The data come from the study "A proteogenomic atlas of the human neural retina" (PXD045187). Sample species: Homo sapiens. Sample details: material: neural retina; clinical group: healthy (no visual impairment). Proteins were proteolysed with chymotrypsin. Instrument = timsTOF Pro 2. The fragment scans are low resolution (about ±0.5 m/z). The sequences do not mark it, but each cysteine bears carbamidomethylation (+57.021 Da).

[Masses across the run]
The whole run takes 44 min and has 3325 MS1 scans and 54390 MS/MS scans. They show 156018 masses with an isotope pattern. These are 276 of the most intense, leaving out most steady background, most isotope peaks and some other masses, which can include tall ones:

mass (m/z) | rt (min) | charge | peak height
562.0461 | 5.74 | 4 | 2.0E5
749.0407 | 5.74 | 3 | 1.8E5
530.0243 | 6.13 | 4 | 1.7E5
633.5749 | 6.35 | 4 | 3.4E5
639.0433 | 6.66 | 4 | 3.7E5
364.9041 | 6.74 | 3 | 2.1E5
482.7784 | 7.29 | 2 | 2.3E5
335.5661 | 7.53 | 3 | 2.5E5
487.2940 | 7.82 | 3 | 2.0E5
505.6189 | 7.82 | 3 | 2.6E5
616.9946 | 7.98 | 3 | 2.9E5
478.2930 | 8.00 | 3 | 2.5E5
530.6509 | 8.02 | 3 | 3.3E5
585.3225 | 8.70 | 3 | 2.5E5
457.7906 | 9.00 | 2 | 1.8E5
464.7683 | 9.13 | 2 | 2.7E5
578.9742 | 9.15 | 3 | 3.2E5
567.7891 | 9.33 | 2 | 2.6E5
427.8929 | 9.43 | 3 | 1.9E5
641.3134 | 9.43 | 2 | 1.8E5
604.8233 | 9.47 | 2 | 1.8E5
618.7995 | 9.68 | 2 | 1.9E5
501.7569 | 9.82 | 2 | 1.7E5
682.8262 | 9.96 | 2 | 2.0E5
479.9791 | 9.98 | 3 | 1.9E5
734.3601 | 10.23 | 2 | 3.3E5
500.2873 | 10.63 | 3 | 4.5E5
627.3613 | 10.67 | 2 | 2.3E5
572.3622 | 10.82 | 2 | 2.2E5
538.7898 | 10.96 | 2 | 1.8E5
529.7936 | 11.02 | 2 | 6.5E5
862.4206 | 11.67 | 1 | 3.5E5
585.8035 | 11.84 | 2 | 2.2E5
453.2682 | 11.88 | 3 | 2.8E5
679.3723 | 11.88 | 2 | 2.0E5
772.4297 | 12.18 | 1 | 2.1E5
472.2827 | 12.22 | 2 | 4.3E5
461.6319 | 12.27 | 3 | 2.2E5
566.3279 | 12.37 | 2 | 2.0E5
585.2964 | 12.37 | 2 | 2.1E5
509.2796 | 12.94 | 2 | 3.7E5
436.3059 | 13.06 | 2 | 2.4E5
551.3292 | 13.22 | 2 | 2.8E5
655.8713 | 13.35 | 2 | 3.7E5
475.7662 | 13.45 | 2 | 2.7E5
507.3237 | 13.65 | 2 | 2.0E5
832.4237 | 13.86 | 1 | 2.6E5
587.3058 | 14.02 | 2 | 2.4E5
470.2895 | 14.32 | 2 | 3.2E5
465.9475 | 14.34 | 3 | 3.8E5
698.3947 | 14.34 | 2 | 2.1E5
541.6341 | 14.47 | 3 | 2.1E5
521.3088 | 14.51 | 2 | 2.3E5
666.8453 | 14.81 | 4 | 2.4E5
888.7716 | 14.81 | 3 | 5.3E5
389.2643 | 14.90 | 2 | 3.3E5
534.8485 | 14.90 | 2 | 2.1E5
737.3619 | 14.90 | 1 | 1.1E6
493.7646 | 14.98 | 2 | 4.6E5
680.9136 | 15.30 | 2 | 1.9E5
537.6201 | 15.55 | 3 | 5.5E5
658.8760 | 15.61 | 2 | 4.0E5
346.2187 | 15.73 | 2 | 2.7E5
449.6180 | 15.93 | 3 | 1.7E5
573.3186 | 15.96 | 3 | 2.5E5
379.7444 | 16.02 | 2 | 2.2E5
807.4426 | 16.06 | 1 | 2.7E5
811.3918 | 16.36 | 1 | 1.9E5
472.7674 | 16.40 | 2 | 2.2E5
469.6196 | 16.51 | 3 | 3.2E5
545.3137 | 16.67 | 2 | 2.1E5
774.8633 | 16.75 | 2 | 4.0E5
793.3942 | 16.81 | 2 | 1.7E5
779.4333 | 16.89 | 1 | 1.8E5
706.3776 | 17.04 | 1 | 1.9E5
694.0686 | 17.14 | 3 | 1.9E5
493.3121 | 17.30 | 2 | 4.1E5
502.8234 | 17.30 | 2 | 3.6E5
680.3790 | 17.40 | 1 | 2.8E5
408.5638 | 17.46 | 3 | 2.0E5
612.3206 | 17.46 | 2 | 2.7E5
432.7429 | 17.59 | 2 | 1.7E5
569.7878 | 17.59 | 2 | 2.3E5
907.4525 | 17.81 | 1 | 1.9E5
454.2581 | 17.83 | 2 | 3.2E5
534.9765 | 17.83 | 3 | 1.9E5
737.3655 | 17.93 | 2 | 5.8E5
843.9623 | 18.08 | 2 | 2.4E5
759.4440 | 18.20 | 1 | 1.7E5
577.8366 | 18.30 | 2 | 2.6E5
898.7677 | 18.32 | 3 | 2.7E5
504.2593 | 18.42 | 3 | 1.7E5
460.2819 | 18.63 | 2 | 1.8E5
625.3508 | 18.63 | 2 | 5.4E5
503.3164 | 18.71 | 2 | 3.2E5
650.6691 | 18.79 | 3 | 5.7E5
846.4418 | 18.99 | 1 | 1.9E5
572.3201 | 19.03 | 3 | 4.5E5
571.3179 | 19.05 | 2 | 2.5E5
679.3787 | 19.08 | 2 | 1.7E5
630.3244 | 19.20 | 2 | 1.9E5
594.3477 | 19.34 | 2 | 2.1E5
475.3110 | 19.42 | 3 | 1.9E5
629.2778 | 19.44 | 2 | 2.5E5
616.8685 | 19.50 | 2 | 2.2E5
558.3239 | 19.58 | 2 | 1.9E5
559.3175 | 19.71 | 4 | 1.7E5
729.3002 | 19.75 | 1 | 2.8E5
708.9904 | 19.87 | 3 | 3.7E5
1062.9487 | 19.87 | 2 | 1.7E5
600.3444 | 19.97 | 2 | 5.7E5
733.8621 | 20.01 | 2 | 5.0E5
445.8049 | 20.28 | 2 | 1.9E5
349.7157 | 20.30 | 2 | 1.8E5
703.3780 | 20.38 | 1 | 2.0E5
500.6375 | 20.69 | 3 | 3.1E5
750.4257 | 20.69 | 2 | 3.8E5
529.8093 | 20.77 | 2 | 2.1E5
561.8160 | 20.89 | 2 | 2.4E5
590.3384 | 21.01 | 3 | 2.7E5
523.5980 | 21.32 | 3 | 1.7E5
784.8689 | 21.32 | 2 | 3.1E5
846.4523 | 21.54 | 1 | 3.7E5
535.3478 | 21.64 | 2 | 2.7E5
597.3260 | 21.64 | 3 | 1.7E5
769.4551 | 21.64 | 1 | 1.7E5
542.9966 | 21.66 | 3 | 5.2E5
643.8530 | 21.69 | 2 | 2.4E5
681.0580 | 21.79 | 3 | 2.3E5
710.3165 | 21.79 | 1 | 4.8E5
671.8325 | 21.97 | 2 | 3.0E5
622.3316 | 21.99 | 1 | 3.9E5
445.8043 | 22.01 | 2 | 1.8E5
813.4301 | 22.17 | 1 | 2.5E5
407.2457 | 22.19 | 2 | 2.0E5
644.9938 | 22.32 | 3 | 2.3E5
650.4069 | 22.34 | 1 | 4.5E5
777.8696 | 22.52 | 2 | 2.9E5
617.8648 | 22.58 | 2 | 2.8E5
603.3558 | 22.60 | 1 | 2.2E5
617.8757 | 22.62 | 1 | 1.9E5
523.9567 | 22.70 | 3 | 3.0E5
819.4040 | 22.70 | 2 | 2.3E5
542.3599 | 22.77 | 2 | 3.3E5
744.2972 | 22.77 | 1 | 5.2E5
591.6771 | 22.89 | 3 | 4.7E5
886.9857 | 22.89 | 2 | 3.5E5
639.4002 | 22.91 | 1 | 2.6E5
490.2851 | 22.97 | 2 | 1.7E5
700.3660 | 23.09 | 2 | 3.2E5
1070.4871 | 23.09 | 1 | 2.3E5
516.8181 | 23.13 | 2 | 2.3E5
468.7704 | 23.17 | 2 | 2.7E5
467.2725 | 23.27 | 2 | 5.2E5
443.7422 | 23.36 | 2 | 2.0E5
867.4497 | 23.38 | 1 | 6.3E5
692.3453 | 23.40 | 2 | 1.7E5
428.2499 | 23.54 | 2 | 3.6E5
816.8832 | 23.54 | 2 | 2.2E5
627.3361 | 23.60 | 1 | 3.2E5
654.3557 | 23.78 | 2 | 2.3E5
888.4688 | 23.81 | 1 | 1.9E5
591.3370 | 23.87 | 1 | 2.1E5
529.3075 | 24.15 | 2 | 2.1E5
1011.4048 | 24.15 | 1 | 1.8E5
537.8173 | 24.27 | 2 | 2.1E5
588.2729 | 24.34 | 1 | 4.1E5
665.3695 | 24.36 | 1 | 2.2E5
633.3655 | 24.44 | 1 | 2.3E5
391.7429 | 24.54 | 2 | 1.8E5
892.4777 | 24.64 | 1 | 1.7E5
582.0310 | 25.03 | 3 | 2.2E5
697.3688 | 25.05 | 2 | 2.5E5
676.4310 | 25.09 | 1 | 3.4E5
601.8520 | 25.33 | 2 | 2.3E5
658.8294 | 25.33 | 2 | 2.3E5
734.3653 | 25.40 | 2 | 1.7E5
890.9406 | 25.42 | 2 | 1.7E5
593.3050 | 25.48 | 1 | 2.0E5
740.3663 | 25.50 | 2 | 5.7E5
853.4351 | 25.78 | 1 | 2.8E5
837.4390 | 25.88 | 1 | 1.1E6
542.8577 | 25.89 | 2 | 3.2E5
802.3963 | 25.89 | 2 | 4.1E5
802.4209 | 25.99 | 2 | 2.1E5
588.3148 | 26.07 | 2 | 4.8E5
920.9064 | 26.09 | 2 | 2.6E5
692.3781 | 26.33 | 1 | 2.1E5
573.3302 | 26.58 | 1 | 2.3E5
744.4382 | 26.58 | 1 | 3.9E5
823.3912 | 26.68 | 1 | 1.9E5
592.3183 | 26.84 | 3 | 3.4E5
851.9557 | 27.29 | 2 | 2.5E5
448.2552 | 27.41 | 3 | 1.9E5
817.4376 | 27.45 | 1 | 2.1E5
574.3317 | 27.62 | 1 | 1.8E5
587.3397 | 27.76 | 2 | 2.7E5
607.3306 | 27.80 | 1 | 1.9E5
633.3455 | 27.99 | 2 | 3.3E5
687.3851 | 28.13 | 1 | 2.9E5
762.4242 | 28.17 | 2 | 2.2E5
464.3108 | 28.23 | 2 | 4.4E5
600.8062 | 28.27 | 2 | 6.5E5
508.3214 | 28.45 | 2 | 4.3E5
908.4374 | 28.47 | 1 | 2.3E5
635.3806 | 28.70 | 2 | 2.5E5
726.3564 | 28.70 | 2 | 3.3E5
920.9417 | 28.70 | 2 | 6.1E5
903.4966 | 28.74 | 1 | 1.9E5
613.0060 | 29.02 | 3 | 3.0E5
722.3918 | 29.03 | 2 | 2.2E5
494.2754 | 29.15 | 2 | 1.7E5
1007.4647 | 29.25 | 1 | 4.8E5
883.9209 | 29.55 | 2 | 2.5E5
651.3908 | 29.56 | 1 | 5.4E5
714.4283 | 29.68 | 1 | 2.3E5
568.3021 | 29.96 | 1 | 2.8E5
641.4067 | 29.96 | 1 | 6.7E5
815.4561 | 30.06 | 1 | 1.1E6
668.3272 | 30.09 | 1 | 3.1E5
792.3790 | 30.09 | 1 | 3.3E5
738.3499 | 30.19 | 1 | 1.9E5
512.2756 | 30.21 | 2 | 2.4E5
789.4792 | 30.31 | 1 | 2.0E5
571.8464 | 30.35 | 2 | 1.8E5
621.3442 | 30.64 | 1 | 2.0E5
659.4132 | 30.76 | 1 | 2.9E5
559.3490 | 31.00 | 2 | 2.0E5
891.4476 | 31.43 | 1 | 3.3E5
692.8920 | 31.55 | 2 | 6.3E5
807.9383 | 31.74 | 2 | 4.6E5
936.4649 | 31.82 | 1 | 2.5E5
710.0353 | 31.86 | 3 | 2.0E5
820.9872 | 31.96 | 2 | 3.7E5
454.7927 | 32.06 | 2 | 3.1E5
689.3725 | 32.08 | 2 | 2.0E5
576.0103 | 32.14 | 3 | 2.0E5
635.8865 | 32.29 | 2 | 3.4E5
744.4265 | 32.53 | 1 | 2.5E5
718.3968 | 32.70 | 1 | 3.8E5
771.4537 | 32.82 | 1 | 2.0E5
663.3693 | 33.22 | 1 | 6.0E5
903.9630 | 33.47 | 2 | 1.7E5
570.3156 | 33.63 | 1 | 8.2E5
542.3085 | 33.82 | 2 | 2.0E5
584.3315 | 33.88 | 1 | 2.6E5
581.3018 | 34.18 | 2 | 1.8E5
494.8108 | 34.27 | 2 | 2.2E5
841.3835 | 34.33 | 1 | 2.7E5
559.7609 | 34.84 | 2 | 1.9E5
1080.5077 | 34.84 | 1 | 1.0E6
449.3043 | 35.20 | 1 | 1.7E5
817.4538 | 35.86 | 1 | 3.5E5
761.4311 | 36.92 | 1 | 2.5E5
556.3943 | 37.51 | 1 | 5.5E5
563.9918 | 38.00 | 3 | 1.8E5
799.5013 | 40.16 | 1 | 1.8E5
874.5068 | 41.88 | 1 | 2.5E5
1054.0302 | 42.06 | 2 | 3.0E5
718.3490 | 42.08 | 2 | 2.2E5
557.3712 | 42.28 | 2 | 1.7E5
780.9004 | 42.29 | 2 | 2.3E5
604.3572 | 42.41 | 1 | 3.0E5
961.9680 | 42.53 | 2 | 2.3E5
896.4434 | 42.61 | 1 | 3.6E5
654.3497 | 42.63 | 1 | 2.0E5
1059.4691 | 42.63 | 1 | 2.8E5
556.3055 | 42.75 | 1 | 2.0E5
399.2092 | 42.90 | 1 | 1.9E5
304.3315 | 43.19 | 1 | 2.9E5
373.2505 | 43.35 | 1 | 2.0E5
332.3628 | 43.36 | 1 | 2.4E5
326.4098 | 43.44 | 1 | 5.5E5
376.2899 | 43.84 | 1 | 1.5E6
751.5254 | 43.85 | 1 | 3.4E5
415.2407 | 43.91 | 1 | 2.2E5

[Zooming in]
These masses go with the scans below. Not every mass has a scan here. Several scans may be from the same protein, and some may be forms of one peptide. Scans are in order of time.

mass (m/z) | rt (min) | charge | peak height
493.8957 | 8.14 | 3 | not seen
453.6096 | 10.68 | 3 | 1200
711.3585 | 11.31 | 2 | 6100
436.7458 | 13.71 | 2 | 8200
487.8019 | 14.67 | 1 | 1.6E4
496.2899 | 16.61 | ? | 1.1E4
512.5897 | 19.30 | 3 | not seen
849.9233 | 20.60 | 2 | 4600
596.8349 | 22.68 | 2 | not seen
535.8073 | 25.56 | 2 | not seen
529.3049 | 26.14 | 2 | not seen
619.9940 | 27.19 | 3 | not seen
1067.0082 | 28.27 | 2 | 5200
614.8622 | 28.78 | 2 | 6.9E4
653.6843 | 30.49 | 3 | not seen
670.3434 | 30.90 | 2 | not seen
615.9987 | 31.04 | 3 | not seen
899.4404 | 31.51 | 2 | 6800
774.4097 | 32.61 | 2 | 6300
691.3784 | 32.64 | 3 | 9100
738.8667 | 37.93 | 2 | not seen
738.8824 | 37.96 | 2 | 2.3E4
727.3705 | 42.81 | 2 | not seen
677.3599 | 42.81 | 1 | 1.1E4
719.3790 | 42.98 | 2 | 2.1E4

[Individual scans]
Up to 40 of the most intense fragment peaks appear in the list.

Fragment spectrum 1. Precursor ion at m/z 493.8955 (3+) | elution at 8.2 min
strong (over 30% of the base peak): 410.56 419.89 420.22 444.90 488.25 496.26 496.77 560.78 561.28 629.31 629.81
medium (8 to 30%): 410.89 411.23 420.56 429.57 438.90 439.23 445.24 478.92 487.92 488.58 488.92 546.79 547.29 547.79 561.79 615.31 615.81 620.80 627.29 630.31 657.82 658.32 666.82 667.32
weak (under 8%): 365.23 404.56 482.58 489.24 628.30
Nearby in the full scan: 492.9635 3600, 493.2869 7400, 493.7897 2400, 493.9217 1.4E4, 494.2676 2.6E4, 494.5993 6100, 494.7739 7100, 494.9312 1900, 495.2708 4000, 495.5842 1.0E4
Peak identities:
- 365.23: b3 +ARH
- 496.26: b8^2
- 560.78: b9^2 +E
- 629.31: b10^2 +H
- 657.82: b11^2 +G
- 488.25: prec-H2O^3
Peptide matches:
#1 ARHEERPDEHGF | 0.99

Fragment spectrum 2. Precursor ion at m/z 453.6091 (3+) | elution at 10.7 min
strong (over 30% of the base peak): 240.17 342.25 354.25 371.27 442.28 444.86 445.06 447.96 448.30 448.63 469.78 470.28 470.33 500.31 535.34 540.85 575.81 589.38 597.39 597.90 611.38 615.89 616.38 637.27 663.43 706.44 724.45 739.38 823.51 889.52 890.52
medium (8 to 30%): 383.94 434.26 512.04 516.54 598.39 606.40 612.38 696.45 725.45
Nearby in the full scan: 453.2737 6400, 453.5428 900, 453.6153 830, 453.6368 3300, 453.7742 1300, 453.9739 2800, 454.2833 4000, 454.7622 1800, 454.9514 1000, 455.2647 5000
Peak identities:
- 535.34: y4
- 663.43: y5 +K
- 889.52: y7 +PE
- 615.89: y10^2 +NKV
- 371.27: b3 +KNK
- 470.33: b4 +V
- 696.45: b6 +PE
- 540.85: b9^2 +KQK
- 597.39: b10^2 +L
- 447.96: prec-H2O^3
- 890.52: y7 iso1
Peptide matches:
#1 KNKVPEKQKLF | 0.99

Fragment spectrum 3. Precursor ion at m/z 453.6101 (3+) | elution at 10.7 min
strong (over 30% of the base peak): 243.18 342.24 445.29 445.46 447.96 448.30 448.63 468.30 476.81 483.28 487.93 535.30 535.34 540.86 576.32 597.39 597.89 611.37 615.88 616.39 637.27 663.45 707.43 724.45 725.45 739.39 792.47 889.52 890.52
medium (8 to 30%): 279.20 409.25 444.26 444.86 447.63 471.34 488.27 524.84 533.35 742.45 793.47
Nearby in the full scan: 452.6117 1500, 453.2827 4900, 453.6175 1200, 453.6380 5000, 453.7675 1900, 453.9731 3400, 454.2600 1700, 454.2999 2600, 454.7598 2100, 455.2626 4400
The same precursor as scan 2 and at about the same time. Shared peaks include that scan's b9^2, b10^2, y4, y5, y7 and y10^2.
Peak identities:
- 279.20: y2 +LF
- 535.34: y4 +QK
- 663.45: y5 +K
- 792.47: y6 +E
- 889.52: y7 +P
- 445.29: y7^2
- 615.88: y10^2 +NKV
- 243.18: b2 +KN
- 476.81: b8^2
- 540.86: b9^2 +K
- 597.39: b10^2 +L
- 447.96: prec-H2O^3
- 793.47: y6 iso1
- 890.52: y7 iso1
Peptide matches:
#1 KNKVPEKQKLF | 0.99

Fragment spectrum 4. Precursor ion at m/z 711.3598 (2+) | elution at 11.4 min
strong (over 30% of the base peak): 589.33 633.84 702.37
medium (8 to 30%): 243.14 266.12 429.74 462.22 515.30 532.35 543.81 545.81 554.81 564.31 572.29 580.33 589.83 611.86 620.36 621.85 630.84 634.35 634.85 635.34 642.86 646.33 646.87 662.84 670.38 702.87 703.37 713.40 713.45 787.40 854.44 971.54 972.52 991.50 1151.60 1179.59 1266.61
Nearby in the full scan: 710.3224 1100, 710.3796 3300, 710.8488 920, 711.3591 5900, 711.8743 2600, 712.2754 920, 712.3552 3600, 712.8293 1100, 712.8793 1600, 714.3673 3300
Peak identities:
- 243.14: y2 +SH
- 564.31: y5 +LHA
- 635.34: y6 +A
- 787.40: b7
- 429.74: b8^2 +A
- 971.54: b9 +L
- 554.81: b10^2 +H
- 1179.59: b11 +A
- 1266.61: b12 +S
- 633.84: b12^2
- 1151.60: a11
- 702.37: prec-H2O^2
Peptide matches:
#1 GLRTTEEALHASH | 0.99

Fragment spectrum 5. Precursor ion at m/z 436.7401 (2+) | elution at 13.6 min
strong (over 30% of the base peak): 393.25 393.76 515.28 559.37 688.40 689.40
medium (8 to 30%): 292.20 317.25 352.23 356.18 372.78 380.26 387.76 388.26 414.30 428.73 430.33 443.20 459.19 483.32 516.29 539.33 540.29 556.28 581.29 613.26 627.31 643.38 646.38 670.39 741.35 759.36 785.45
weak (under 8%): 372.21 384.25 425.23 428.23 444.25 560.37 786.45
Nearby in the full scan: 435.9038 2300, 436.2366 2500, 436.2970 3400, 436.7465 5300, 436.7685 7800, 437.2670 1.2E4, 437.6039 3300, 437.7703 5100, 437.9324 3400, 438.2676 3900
Peak identities:
- 317.25: y3 +AVK
- 430.33: y4 +I
- 559.37: y5 +E
- 688.40: y6 +E
- 785.45: y7 +P
- 393.25: y7^2
- 443.20: b4
- 556.28: b5 +I
- 627.31: b6 +A
- 670.39: y6-H2O
- 384.25: y7-H2O^2
- 425.23: b4-H2O
- 560.37: y5 iso1
- 689.40: y6 iso1
Peptide matches:
#1 SPEEIAVK | 0.99

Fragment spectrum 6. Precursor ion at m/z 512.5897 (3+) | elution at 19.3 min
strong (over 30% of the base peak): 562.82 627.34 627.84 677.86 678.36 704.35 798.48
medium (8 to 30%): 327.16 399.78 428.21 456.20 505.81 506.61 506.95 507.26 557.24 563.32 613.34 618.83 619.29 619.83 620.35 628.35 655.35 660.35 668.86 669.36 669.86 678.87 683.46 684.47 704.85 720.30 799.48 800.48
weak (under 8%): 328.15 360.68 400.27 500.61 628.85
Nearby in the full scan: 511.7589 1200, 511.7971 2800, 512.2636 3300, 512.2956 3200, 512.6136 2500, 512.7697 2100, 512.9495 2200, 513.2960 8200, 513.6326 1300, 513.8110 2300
Peak identities:
- 704.35: y12^2
- 683.46: b6
- 798.48: b7 +D
- 399.78: b7^2
- 505.81: b9^2 +PD
- 562.82: b10^2 +N
- 627.34: b11^2 +E
- 677.86: b12^2 +T
- 360.68: y6-H2O^2
- 506.95: prec-H2O^3
- 799.48: b7 iso1
Peptide matches:
#1 KKALELDPDNETY | 0.99

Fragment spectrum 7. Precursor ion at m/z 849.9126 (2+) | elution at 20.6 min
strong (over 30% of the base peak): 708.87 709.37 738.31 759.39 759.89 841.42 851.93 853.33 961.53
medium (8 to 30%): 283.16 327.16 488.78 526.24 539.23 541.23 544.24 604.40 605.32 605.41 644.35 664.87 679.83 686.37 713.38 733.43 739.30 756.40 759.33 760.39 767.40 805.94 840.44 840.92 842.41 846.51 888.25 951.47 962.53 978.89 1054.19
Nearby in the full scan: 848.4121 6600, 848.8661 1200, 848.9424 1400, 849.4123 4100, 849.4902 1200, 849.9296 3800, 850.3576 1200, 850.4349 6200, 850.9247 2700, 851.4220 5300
Against scan 6, this peptide measures about 163.06 Da heavier. Moved by the same mass, divided by the ion's charge: that scan's b6 to 846.51 (b7 here), b7 to 961.53 (b8 here), b10^2 to 644.35 (b11^2 here), b11^2 to 708.87 (b12^2 here).
Peak identities:
- 283.16: y2 +TY
- 526.24: y4 +NE
- 738.31: y6 +PD
- 853.33: y7 +D
- 604.40: b5
- 733.43: b6 +E
- 846.51: b7 +L
- 961.53: b8 +D
- 644.35: b11^2 +PDN
- 708.87: b12^2 +E
- 759.39: b13^2 or y13-H2O^2
- 840.92: prec-H2O^2
- 605.32: b5 iso1
- 739.30: y6 iso1
- 962.53: b8 iso1
Peptide matches:
#1 YKKALELDPDNETY | 0.99

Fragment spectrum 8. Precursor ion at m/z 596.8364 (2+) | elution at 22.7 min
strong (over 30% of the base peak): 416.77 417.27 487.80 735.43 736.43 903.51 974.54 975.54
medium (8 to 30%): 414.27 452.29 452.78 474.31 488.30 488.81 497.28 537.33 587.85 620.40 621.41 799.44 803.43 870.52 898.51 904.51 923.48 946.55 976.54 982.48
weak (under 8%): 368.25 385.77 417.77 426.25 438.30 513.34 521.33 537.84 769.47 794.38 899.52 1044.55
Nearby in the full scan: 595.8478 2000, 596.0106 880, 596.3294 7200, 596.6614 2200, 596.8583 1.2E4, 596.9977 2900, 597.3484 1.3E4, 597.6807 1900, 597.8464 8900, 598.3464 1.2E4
Peak identities:
- 923.48: y10
- 521.33: b5
- 620.40: b6 +V
- 735.43: b7 +D
- 368.25: b7^2
- 416.77: b8^2 +P
- 903.51: b9 +A
- 452.29: b9^2
- 974.54: b10 +A
- 487.80: b10^2
- 537.33: b11^2 +V
- 946.55: a10
- 587.85: prec-H2O^2
- 621.41: b6 iso1
- 736.43: b7 iso1
- 904.51: b9 iso1
- 975.54: b10 iso1
Peptide matches:
#1 RLPPGVDPAAVT | 0.99

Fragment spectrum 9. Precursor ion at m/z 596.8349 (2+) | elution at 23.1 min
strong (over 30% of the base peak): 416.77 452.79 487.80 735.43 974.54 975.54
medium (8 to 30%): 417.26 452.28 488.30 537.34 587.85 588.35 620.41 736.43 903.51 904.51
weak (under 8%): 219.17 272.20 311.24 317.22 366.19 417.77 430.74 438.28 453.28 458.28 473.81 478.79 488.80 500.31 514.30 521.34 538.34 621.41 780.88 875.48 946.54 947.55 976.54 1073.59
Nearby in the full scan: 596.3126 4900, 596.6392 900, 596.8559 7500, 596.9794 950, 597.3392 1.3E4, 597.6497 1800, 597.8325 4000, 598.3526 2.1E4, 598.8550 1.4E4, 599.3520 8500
The same precursor as scan 8 and at about the same time. The peaks in common include scan 8's b6, b7, b8^2, b9, b9^2, b10, b10^2 and b11^2.
Peak identities:
- 219.17: y2 +VT
- 458.28: y5 +PAA
- 521.34: b5
- 620.41: b6 +V
- 735.43: b7 +D
- 416.77: b8^2 +P
- 903.51: b9 +A
- 452.28: b9^2
- 974.54: b10 +A
- 487.80: b10^2
- 1073.59: b11 +V
- 537.34: b11^2
- 272.20: y3-H2O
- 875.48: a9
- 946.54: a10
- 587.85: prec-H2O^2
- 621.41: b6 iso1
- 736.43: b7 iso1
- 904.51: b9 iso1
- 975.54: b10 iso1
Peptide matches:
#1 RLPPGVDPAAVT | 0.99

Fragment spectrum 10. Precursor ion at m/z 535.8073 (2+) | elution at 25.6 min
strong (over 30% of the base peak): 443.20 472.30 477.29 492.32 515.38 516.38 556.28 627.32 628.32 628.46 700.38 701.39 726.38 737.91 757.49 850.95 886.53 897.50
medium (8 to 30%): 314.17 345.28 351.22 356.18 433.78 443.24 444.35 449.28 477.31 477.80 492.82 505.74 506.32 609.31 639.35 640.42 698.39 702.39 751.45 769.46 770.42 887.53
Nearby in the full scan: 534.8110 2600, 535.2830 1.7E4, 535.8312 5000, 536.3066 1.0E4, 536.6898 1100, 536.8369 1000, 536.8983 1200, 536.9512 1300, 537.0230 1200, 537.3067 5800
Relative to scan 5, the neutral mass is about 198.13 Da heavier. Recurring here: that scan's b4, b5 and b6. Moved by the same mass, divided by the ion's charge: that scan's y3 to 515.38 (y5 here), y4 to 628.46 (y6 here), y5 to 757.49 (y7 here), y6 to 886.53 (y8 here), y7^2 to 492.32 (y9^2 here).
Peak identities:
- 345.28: y3 +KVV
- 444.35: y4 +V
- 515.38: y5 +A
- 628.46: y6 +I
- 757.49: y7 +E
- 886.53: y8 +E
- 492.32: y9^2 +P
- 314.17: b3 +SPE
- 443.20: b4 +E
- 556.28: b5 +I
- 627.32: b6 +A
- 726.38: b7 +V
- 477.29: b9^2 +KV
- 609.31: b6-H2O
- 698.39: a7
- 887.53: y8 iso1
Peptide matches:
#1 SPEEIAVKVV | 0.99

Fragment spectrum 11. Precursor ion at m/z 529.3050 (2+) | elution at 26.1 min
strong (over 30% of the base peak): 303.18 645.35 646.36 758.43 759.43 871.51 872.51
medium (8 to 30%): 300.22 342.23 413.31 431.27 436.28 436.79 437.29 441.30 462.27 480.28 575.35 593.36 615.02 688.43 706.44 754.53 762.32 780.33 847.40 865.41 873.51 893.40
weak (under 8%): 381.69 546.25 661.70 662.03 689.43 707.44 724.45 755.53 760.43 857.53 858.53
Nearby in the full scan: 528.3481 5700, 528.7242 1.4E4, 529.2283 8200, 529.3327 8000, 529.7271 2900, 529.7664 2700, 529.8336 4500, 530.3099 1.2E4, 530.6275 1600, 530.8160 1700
Peak identities:
- 303.18: y2 +HF
- 431.27: y3 +K
- 645.35: y5 +DV
- 758.43: y6 +L
- 871.51: y7 +L
- 436.28: y7^2
- 300.22: b3 +SVL
- 413.31: b4 +L
- 755.53: b7 +DVK
- 759.43: y6 iso1
Peptide matches:
#1 SVLLDVKHF | 0.99

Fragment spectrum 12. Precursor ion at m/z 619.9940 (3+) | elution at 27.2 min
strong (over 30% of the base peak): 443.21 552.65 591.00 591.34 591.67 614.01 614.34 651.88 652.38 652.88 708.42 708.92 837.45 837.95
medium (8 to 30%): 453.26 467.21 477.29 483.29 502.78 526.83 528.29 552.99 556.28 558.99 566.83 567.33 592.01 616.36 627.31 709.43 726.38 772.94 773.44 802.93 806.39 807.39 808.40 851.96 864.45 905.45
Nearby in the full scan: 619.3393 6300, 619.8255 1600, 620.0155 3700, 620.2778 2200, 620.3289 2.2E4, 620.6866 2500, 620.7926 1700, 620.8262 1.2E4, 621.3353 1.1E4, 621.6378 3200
Against scan 10, the neutral mass is about 787.36 Da heavier. The peaks in common include that scan's b4, b5, b6, b7 and b9^2.
Peak identities:
- 483.29: y4
- 806.39: y7 +GEH
- 905.45: y8 +V
- 453.26: y8^2
- 502.78: y9^2 +V
- 566.83: y10^2 +K
- 616.36: y11^2 +V
- 651.88: y12^2 +A
- 708.42: y13^2 +I
- 772.94: y14^2 +E
- 837.45: y15^2 +E
- 591.00: y16^3 +P
- 443.21: b4
- 556.28: b5 +I
- 627.31: b6 +A
- 726.38: b7 +V
- 477.29: b9^2 +KV
- 526.83: b10^2 +V
- 851.96: b16^2
- 614.01: prec-H2O^3
Peptide matches:
#1 SPEEIAVKVVGEHVEVH | 0.99

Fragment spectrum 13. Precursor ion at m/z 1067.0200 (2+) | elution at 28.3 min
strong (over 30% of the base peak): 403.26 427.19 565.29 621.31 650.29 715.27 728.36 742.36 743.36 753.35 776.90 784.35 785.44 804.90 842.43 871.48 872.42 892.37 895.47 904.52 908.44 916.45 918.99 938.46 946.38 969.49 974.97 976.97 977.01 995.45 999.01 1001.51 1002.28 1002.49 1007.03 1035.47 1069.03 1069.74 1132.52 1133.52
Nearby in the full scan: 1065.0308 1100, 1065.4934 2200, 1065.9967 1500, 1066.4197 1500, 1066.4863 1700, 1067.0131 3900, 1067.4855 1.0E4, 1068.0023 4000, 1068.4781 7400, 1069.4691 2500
Peak identities:
- 784.35: y7
- 938.46: y9 +PG
- 1035.47: y10 +P
- 1132.52: y11 +P
- 974.97: y18^2
- 1001.51: b9
Peptide matches:
#1 (+42.01)-AASKVKQDMPPPGGYGPIDY | 0.35
#2 other | 0.65

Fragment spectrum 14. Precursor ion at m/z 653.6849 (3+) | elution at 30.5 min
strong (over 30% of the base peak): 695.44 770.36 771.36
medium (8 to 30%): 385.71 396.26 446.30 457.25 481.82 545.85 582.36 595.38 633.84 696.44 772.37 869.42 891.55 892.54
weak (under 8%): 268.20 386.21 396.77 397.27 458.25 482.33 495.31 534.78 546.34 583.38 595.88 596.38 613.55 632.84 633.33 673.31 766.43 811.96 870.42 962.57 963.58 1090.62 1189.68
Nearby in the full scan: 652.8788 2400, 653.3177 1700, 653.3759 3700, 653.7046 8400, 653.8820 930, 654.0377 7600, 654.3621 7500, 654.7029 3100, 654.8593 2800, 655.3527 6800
Peak identities:
- 457.25: y4
- 673.31: y6 +TD
- 770.36: y7 +P
- 385.71: y7^2
- 869.42: y8 +V
- 534.78: y10^2 +AQ
- 632.84: y12^2 +PV
- 582.36: b6
- 695.44: b7 +L
- 396.77: b8^2 +P
- 891.55: b9 +V
- 446.30: b9^2
- 962.57: b10 +A
- 481.82: b10^2
- 1090.62: b11 +Q
- 545.85: b11^2
- 1189.68: b12 +V
- 595.38: b12^2
- 458.25: y4 iso1
- 583.38: b6 iso1
- 696.44: b7 iso1
- 771.36: y7 iso1
- 870.42: y8 iso1
Peptide matches:
#1 RAPSVALPVAQVPTDPGHF | 0.99

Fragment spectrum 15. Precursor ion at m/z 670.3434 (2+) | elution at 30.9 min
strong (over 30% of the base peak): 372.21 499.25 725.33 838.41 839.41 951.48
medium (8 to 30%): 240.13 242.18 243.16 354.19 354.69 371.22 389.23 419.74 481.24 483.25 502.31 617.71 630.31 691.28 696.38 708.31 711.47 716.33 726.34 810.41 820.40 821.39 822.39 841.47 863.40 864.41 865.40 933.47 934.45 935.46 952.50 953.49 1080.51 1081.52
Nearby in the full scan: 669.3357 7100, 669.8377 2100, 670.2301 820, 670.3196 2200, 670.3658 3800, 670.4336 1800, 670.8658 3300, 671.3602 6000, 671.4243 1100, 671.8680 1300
Peak identities:
- 389.23: y3 +EQL
- 502.31: y4 +I
- 841.47: y7 +PEL
- 499.25: b4
- 725.33: b6 +PE
- 838.41: b7 +L
- 951.48: b8 +I
- 1080.51: b9 +E
- 242.18: y2-H2O
- 243.16: y2-NH3
- 371.22: y3-H2O
- 372.21: y3-NH3
- 240.13: b2-NH3
- 481.24: b4-H2O
- 708.31: b6-NH3
- 820.40: b7-H2O
- 821.39: b7-NH3
- 933.47: b8-H2O
- 934.45: b8-NH3
- 810.41: a7
- 726.34: b6 iso1
- 822.39: b7-NH3 iso1
- 839.41: b7 iso1
- 952.50: b8 iso1
Peptide matches:
#1 QQQNPELIEQL | 0.99

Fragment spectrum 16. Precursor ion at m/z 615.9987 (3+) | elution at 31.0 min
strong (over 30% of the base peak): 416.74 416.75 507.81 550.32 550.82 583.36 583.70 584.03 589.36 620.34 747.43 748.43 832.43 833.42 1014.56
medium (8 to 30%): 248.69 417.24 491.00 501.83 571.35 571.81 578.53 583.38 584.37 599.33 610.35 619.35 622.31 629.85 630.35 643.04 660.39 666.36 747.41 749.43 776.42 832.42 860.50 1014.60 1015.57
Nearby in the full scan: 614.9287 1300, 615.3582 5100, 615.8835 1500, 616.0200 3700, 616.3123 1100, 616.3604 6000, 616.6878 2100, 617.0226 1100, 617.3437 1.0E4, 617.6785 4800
Peak identities:
- 589.36: y5
- 660.39: y6 +A
- 747.43: y7 +S
- 860.50: y8 +L
- 1014.56: y10 +PG
- 507.81: y10^2
- 622.31: b5
- 832.43: b7 +PL
- 550.32: b10^2 +PGL
- 571.35: y5-H2O
- 620.34: b12-H2O^2
- 416.74: b7^2 or b8-H3PO4^2
- 583.36: prec-H3PO4^3
- 610.35: prec-H2O^3
Peptide matches:
#1 RRAS(+79.97)APLPGLSAPGRLF | 0.75
#2 other | 0.25

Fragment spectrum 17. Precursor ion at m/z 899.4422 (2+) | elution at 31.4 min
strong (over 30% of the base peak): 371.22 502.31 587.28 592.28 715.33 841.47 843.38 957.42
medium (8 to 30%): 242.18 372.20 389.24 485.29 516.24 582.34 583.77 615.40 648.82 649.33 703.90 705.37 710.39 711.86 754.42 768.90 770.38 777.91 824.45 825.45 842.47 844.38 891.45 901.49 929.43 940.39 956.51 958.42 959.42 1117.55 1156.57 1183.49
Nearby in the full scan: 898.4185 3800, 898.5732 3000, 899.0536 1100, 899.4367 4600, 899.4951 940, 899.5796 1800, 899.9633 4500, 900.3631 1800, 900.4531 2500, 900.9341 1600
Compared with scan 15, the neutral mass is about 458.20 Da heavier. Recurring here: scan 15's y3, y4 and y7. Moved by the same mass: that scan's b4 to 957.42 (b8 here), b6 to 1183.49 (b10 here).
Peak identities:
- 389.24: y3 +EQL
- 502.31: y4 +I
- 615.40: y5 +L
- 841.47: y7 +PE
- 587.28: b5
- 715.33: b6 +Q
- 843.38: b7 +Q
- 957.42: b8 +N
- 1183.49: b10 +PE
- 242.18: y2-H2O
- 371.22: y3-H2O
- 485.29: y4-NH3
- 824.45: y7-NH3
- 940.39: b8-NH3
- 929.43: a8
- 825.45: y7-NH3 iso1
- 842.47: y7 iso1
- 844.38: b7 iso1
- 958.42: b8 iso1
Peptide matches:
#1 AQQMQQQNPELIEQL | 0.99

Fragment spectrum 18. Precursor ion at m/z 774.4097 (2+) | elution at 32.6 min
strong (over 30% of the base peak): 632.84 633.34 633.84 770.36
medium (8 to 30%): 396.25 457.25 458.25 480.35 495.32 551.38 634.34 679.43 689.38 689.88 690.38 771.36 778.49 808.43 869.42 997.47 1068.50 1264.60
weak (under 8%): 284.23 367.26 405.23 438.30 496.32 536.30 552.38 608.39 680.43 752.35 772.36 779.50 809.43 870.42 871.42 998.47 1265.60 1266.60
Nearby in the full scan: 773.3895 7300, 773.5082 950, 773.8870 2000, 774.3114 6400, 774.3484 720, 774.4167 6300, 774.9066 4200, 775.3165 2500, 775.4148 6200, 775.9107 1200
Compared with scan 14, the neutral mass is about 411.23 Da lighter. Shared peaks include that scan's y4, y7, y8 and y12^2. Shifted by that mass: that scan's b7 to 284.23 (b3 here), b9 to 480.35 (b5 here), b10 to 551.38 (b6 here), b11 to 679.43 (b7 here), b12 to 778.49 (b8 here).
Peak identities:
- 457.25: y4
- 770.36: y7 +PTD
- 869.42: y8 +V
- 997.47: y9 +Q
- 1068.50: y10 +A
- 1264.60: y12 +PV
- 632.84: y12^2
- 689.38: y13^2 +L
- 284.23: b3 +VAL
- 480.35: b5 +PV
- 551.38: b6 +A
- 679.43: b7 +Q
- 778.49: b8 +V
- 752.35: y7-H2O
- 458.25: y4 iso1
- 552.38: b6 iso1
- 680.43: b7 iso1
- 771.36: y7 iso1
- 779.50: b8 iso1
- 870.42: y8 iso1
- 998.47: y9 iso1
- 1265.60: y12 iso1
Peptide matches:
#1 VALPVAQVPTDPGHF | 0.99

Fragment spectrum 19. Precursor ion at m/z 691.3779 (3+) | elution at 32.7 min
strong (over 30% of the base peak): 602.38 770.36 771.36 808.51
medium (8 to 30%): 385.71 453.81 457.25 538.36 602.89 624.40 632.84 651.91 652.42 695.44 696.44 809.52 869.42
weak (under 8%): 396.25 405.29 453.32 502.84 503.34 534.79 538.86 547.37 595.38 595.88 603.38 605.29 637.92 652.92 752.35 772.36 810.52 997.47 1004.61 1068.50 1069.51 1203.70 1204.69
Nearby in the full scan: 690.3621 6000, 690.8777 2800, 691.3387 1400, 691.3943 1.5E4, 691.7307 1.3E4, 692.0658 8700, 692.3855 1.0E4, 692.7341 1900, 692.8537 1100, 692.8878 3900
Compared with scan 14, the neutral mass is about 113.08 Da heavier. Shared peaks include that scan's y4, y7, y7^2, y8, y10^2 and y12^2. Moved by the same mass, divided by the ion's charge: that scan's b6 to 695.44 (b7 here), b8^2 to 453.32 (b9^2 here), b9 to 1004.61 (b10 here), b9^2 to 502.84 (b10^2 here), b10^2 to 538.36 (b11^2 here).
Peak identities:
- 457.25: y4
- 770.36: y7 +PTD
- 385.71: y7^2
- 869.42: y8 +V
- 997.47: y9 +Q
- 1068.50: y10 +A
- 534.79: y10^2
- 632.84: y12^2 +PV
- 624.40: b6
- 695.44: b7 +A
- 453.32: b9^2 +LP
- 1004.61: b10 +V
- 502.84: b10^2
- 538.36: b11^2 +A
- 1203.70: b12 +Q
- 602.38: b12^2
- 651.91: b13^2 +V
- 752.35: y7-H2O
- 808.51: b8 or b16^2
- 696.44: b7 iso1
- 771.36: y7 iso1
Peptide matches:
#1 LRAPSVALPVAQVPTDPGHF | 0.90

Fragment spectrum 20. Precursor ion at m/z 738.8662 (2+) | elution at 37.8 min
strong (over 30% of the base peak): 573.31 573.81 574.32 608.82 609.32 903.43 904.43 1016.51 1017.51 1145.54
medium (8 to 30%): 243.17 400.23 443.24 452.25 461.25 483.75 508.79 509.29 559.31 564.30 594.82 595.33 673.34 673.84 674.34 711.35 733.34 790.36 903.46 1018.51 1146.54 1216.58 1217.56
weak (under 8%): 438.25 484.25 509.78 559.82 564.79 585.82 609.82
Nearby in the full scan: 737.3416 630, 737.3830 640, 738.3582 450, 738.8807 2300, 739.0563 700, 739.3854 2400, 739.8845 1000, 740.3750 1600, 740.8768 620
Peak identities:
- 461.25: y4
- 574.32: y5 +L
- 400.23: b3 +DQR
- 733.34: b6 +FGE
- 790.36: b7 +G
- 903.43: b8 +L
- 452.25: b8^2
- 1016.51: b9 +L
- 508.79: b9^2
- 1145.54: b10 +E
- 573.31: b10^2
- 1216.58: b11 +A
- 608.82: b11^2
- 673.34: b12^2 +E
- 243.17: y2-H2O
- 443.24: y4-H2O
- 1017.51: b9 iso1
- 1146.54: b10 iso1
- 1217.56: b11 iso1
Peptide matches:
#1 DQRFGEGLLEAEL | 0.99

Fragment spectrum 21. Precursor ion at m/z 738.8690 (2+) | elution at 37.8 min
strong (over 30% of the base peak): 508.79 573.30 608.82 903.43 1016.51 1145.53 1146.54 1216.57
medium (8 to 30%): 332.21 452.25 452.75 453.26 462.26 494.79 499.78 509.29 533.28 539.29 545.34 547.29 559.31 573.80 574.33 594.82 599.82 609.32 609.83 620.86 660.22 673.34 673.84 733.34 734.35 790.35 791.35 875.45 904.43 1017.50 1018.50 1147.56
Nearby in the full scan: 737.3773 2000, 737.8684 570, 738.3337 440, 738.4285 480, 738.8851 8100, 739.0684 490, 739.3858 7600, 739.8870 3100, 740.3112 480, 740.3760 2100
The same precursor as scan 20 and at about the same time. The peaks in common include scan 20's b8^2, b9, b9^2, b10, b10^2, b11, b11^2 and y5.
Peak identities:
- 332.21: y3 +AEL
- 574.33: y5 +LE
- 547.29: b4
- 733.34: b6 +GE
- 790.35: b7 +G
- 903.43: b8 +L
- 452.25: b8^2
- 1016.51: b9 +L
- 508.79: b9^2
- 1145.53: b10 +E
- 573.30: b10^2
- 1216.57: b11 +A
- 608.82: b11^2
- 875.45: a8
- 791.35: b7 iso1
- 904.43: b8 iso1
- 1017.50: b9 iso1
- 1146.54: b10 iso1
Peptide matches:
#1 DQRFGEGLLEAEL | 0.99

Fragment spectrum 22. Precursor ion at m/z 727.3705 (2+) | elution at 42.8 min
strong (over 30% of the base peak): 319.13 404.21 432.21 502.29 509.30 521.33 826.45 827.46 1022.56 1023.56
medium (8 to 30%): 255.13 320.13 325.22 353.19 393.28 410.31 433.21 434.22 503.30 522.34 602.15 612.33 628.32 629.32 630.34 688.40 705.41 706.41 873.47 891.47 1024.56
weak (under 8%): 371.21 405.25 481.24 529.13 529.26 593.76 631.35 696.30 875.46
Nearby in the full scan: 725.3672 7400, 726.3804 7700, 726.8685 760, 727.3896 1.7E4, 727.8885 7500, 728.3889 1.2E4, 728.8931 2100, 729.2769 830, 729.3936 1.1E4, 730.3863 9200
Peak identities:
- 405.25: y3 +SWL
- 502.29: y4 +P
- 630.34: y5 +Q
- 826.45: y7 +PV
- 1022.56: y9 +PV
- 319.13: b2 +(+42.01)-M(+15.99)E
- 432.21: b3 +I
- 529.13: b4 +P
- 628.32: b5 +V
- 612.33: y5-H2O
- 404.21: a3
- 433.21: b3 iso1
- 503.30: y4 iso1
- 629.32: b5 iso1
- 631.35: y5 iso1
- 827.46: y7 iso1
- 1023.56: y9 iso1
Peptide matches:
#1 (+42.01)-M(+15.99)EIPVPVQPSWL | 0.99

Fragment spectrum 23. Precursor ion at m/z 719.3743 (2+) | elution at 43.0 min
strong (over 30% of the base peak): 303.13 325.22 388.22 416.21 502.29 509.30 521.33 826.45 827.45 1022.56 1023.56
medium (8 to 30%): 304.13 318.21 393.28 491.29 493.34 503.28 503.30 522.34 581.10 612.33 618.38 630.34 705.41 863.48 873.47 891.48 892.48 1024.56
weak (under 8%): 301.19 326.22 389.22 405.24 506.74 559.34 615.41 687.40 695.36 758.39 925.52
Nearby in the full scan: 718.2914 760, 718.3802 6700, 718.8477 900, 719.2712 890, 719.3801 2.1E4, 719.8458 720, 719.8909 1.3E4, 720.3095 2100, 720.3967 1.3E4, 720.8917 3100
Compared with scan 22, this peptide measures about 15.99 Da lighter. The peaks in common include that scan's y3, y4, y5, y7 and y9. Moved by the same mass: that scan's b2 to 303.13, b3 to 416.21, b5 to 612.33.
Peak identities:
- 318.21: y2 +WL
- 405.24: y3 +S
- 502.29: y4 +P
- 630.34: y5 +Q
- 826.45: y7 +PV
- 925.52: y8 +V
- 1022.56: y9 +P
- 303.13: b2 +(+42.01)-ME
- 416.21: b3 +I
- 612.33: b5 +PV
- 301.19: y2-NH3
- 388.22: a3
- 503.28: y4 iso1
- 827.45: y7 iso1
- 1023.56: y9 iso1
Peptide matches:
#1 (+42.01)-MEIPVPVQPSWL | 0.99

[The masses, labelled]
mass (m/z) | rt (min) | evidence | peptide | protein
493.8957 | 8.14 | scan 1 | ARHEERPDEHGF | HSPB6
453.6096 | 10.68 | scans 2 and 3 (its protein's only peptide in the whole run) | KNKVPEKQKLF | COX7A2P2 (or a close relative) (rests on one peptide)
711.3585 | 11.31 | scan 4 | GLRTTEEALHASH | NDUFA13
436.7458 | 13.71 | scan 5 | SPEEIAVK | HSPB6
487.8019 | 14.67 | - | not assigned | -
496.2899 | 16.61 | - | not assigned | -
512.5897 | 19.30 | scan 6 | KKALELDPDNETY | SGTA
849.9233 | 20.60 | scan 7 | YKKALELDPDNETY | SGTA
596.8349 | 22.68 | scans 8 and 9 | RLPPGVDPAAVT | HSPB6
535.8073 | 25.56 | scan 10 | SPEEIAVKVV | HSPB6
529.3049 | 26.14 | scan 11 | SVLLDVKHF | HSPB6
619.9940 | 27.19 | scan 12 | SPEEIAVKVVGEHVEVH | HSPB6
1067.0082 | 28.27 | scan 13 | (+42.01)-AASKVKQDMPPPGGYGPIDY (only a guess) | NDUFA13, if the peptide is right
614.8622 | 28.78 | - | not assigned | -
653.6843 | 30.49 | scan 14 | RAPSVALPVAQVPTDPGHF | HSPB6
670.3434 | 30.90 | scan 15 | QQQNPELIEQL | SGTA (or a close relative)
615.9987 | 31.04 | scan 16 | RRAS(+79.97)APLPGLSAPGRLF (uncertain) | HSPB6, if the peptide is right
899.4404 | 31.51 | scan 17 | AQQMQQQNPELIEQL | SGTA
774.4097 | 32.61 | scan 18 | VALPVAQVPTDPGHF | HSPB6
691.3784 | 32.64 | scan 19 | LRAPSVALPVAQVPTDPGHF | HSPB6
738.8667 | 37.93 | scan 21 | DQRFGEGLLEAEL | HSPB6
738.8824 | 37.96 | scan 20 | DQRFGEGLLEAEL | HSPB6
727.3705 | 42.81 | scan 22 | (+42.01)-M(+15.99)EIPVPVQPSWL | HSPB6
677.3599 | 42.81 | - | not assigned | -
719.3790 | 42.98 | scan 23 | (+42.01)-MEIPVPVQPSWL | HSPB6

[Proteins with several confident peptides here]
- Scans 1, 5, 8, 9, 10, 11, 12, 14, 18, 19, 20, 21, 22 and 23: 11 peptides of Heat shock protein beta-6 (HSPB6, O14558). These scans cover residues 1-12, 30-42, 55-112 and 122-133 of its 160 residues. Scan 16 may belong here too.
- Scans 6, 7, 15 and 17: 4 peptides of Small glutamine-rich tetratricopeptide repeat-containing protein alpha (SGTA, O43765). These scans cover residues 182-195 and 281-295 of its 313 residues. 1 of the peptides could also come from a close relative.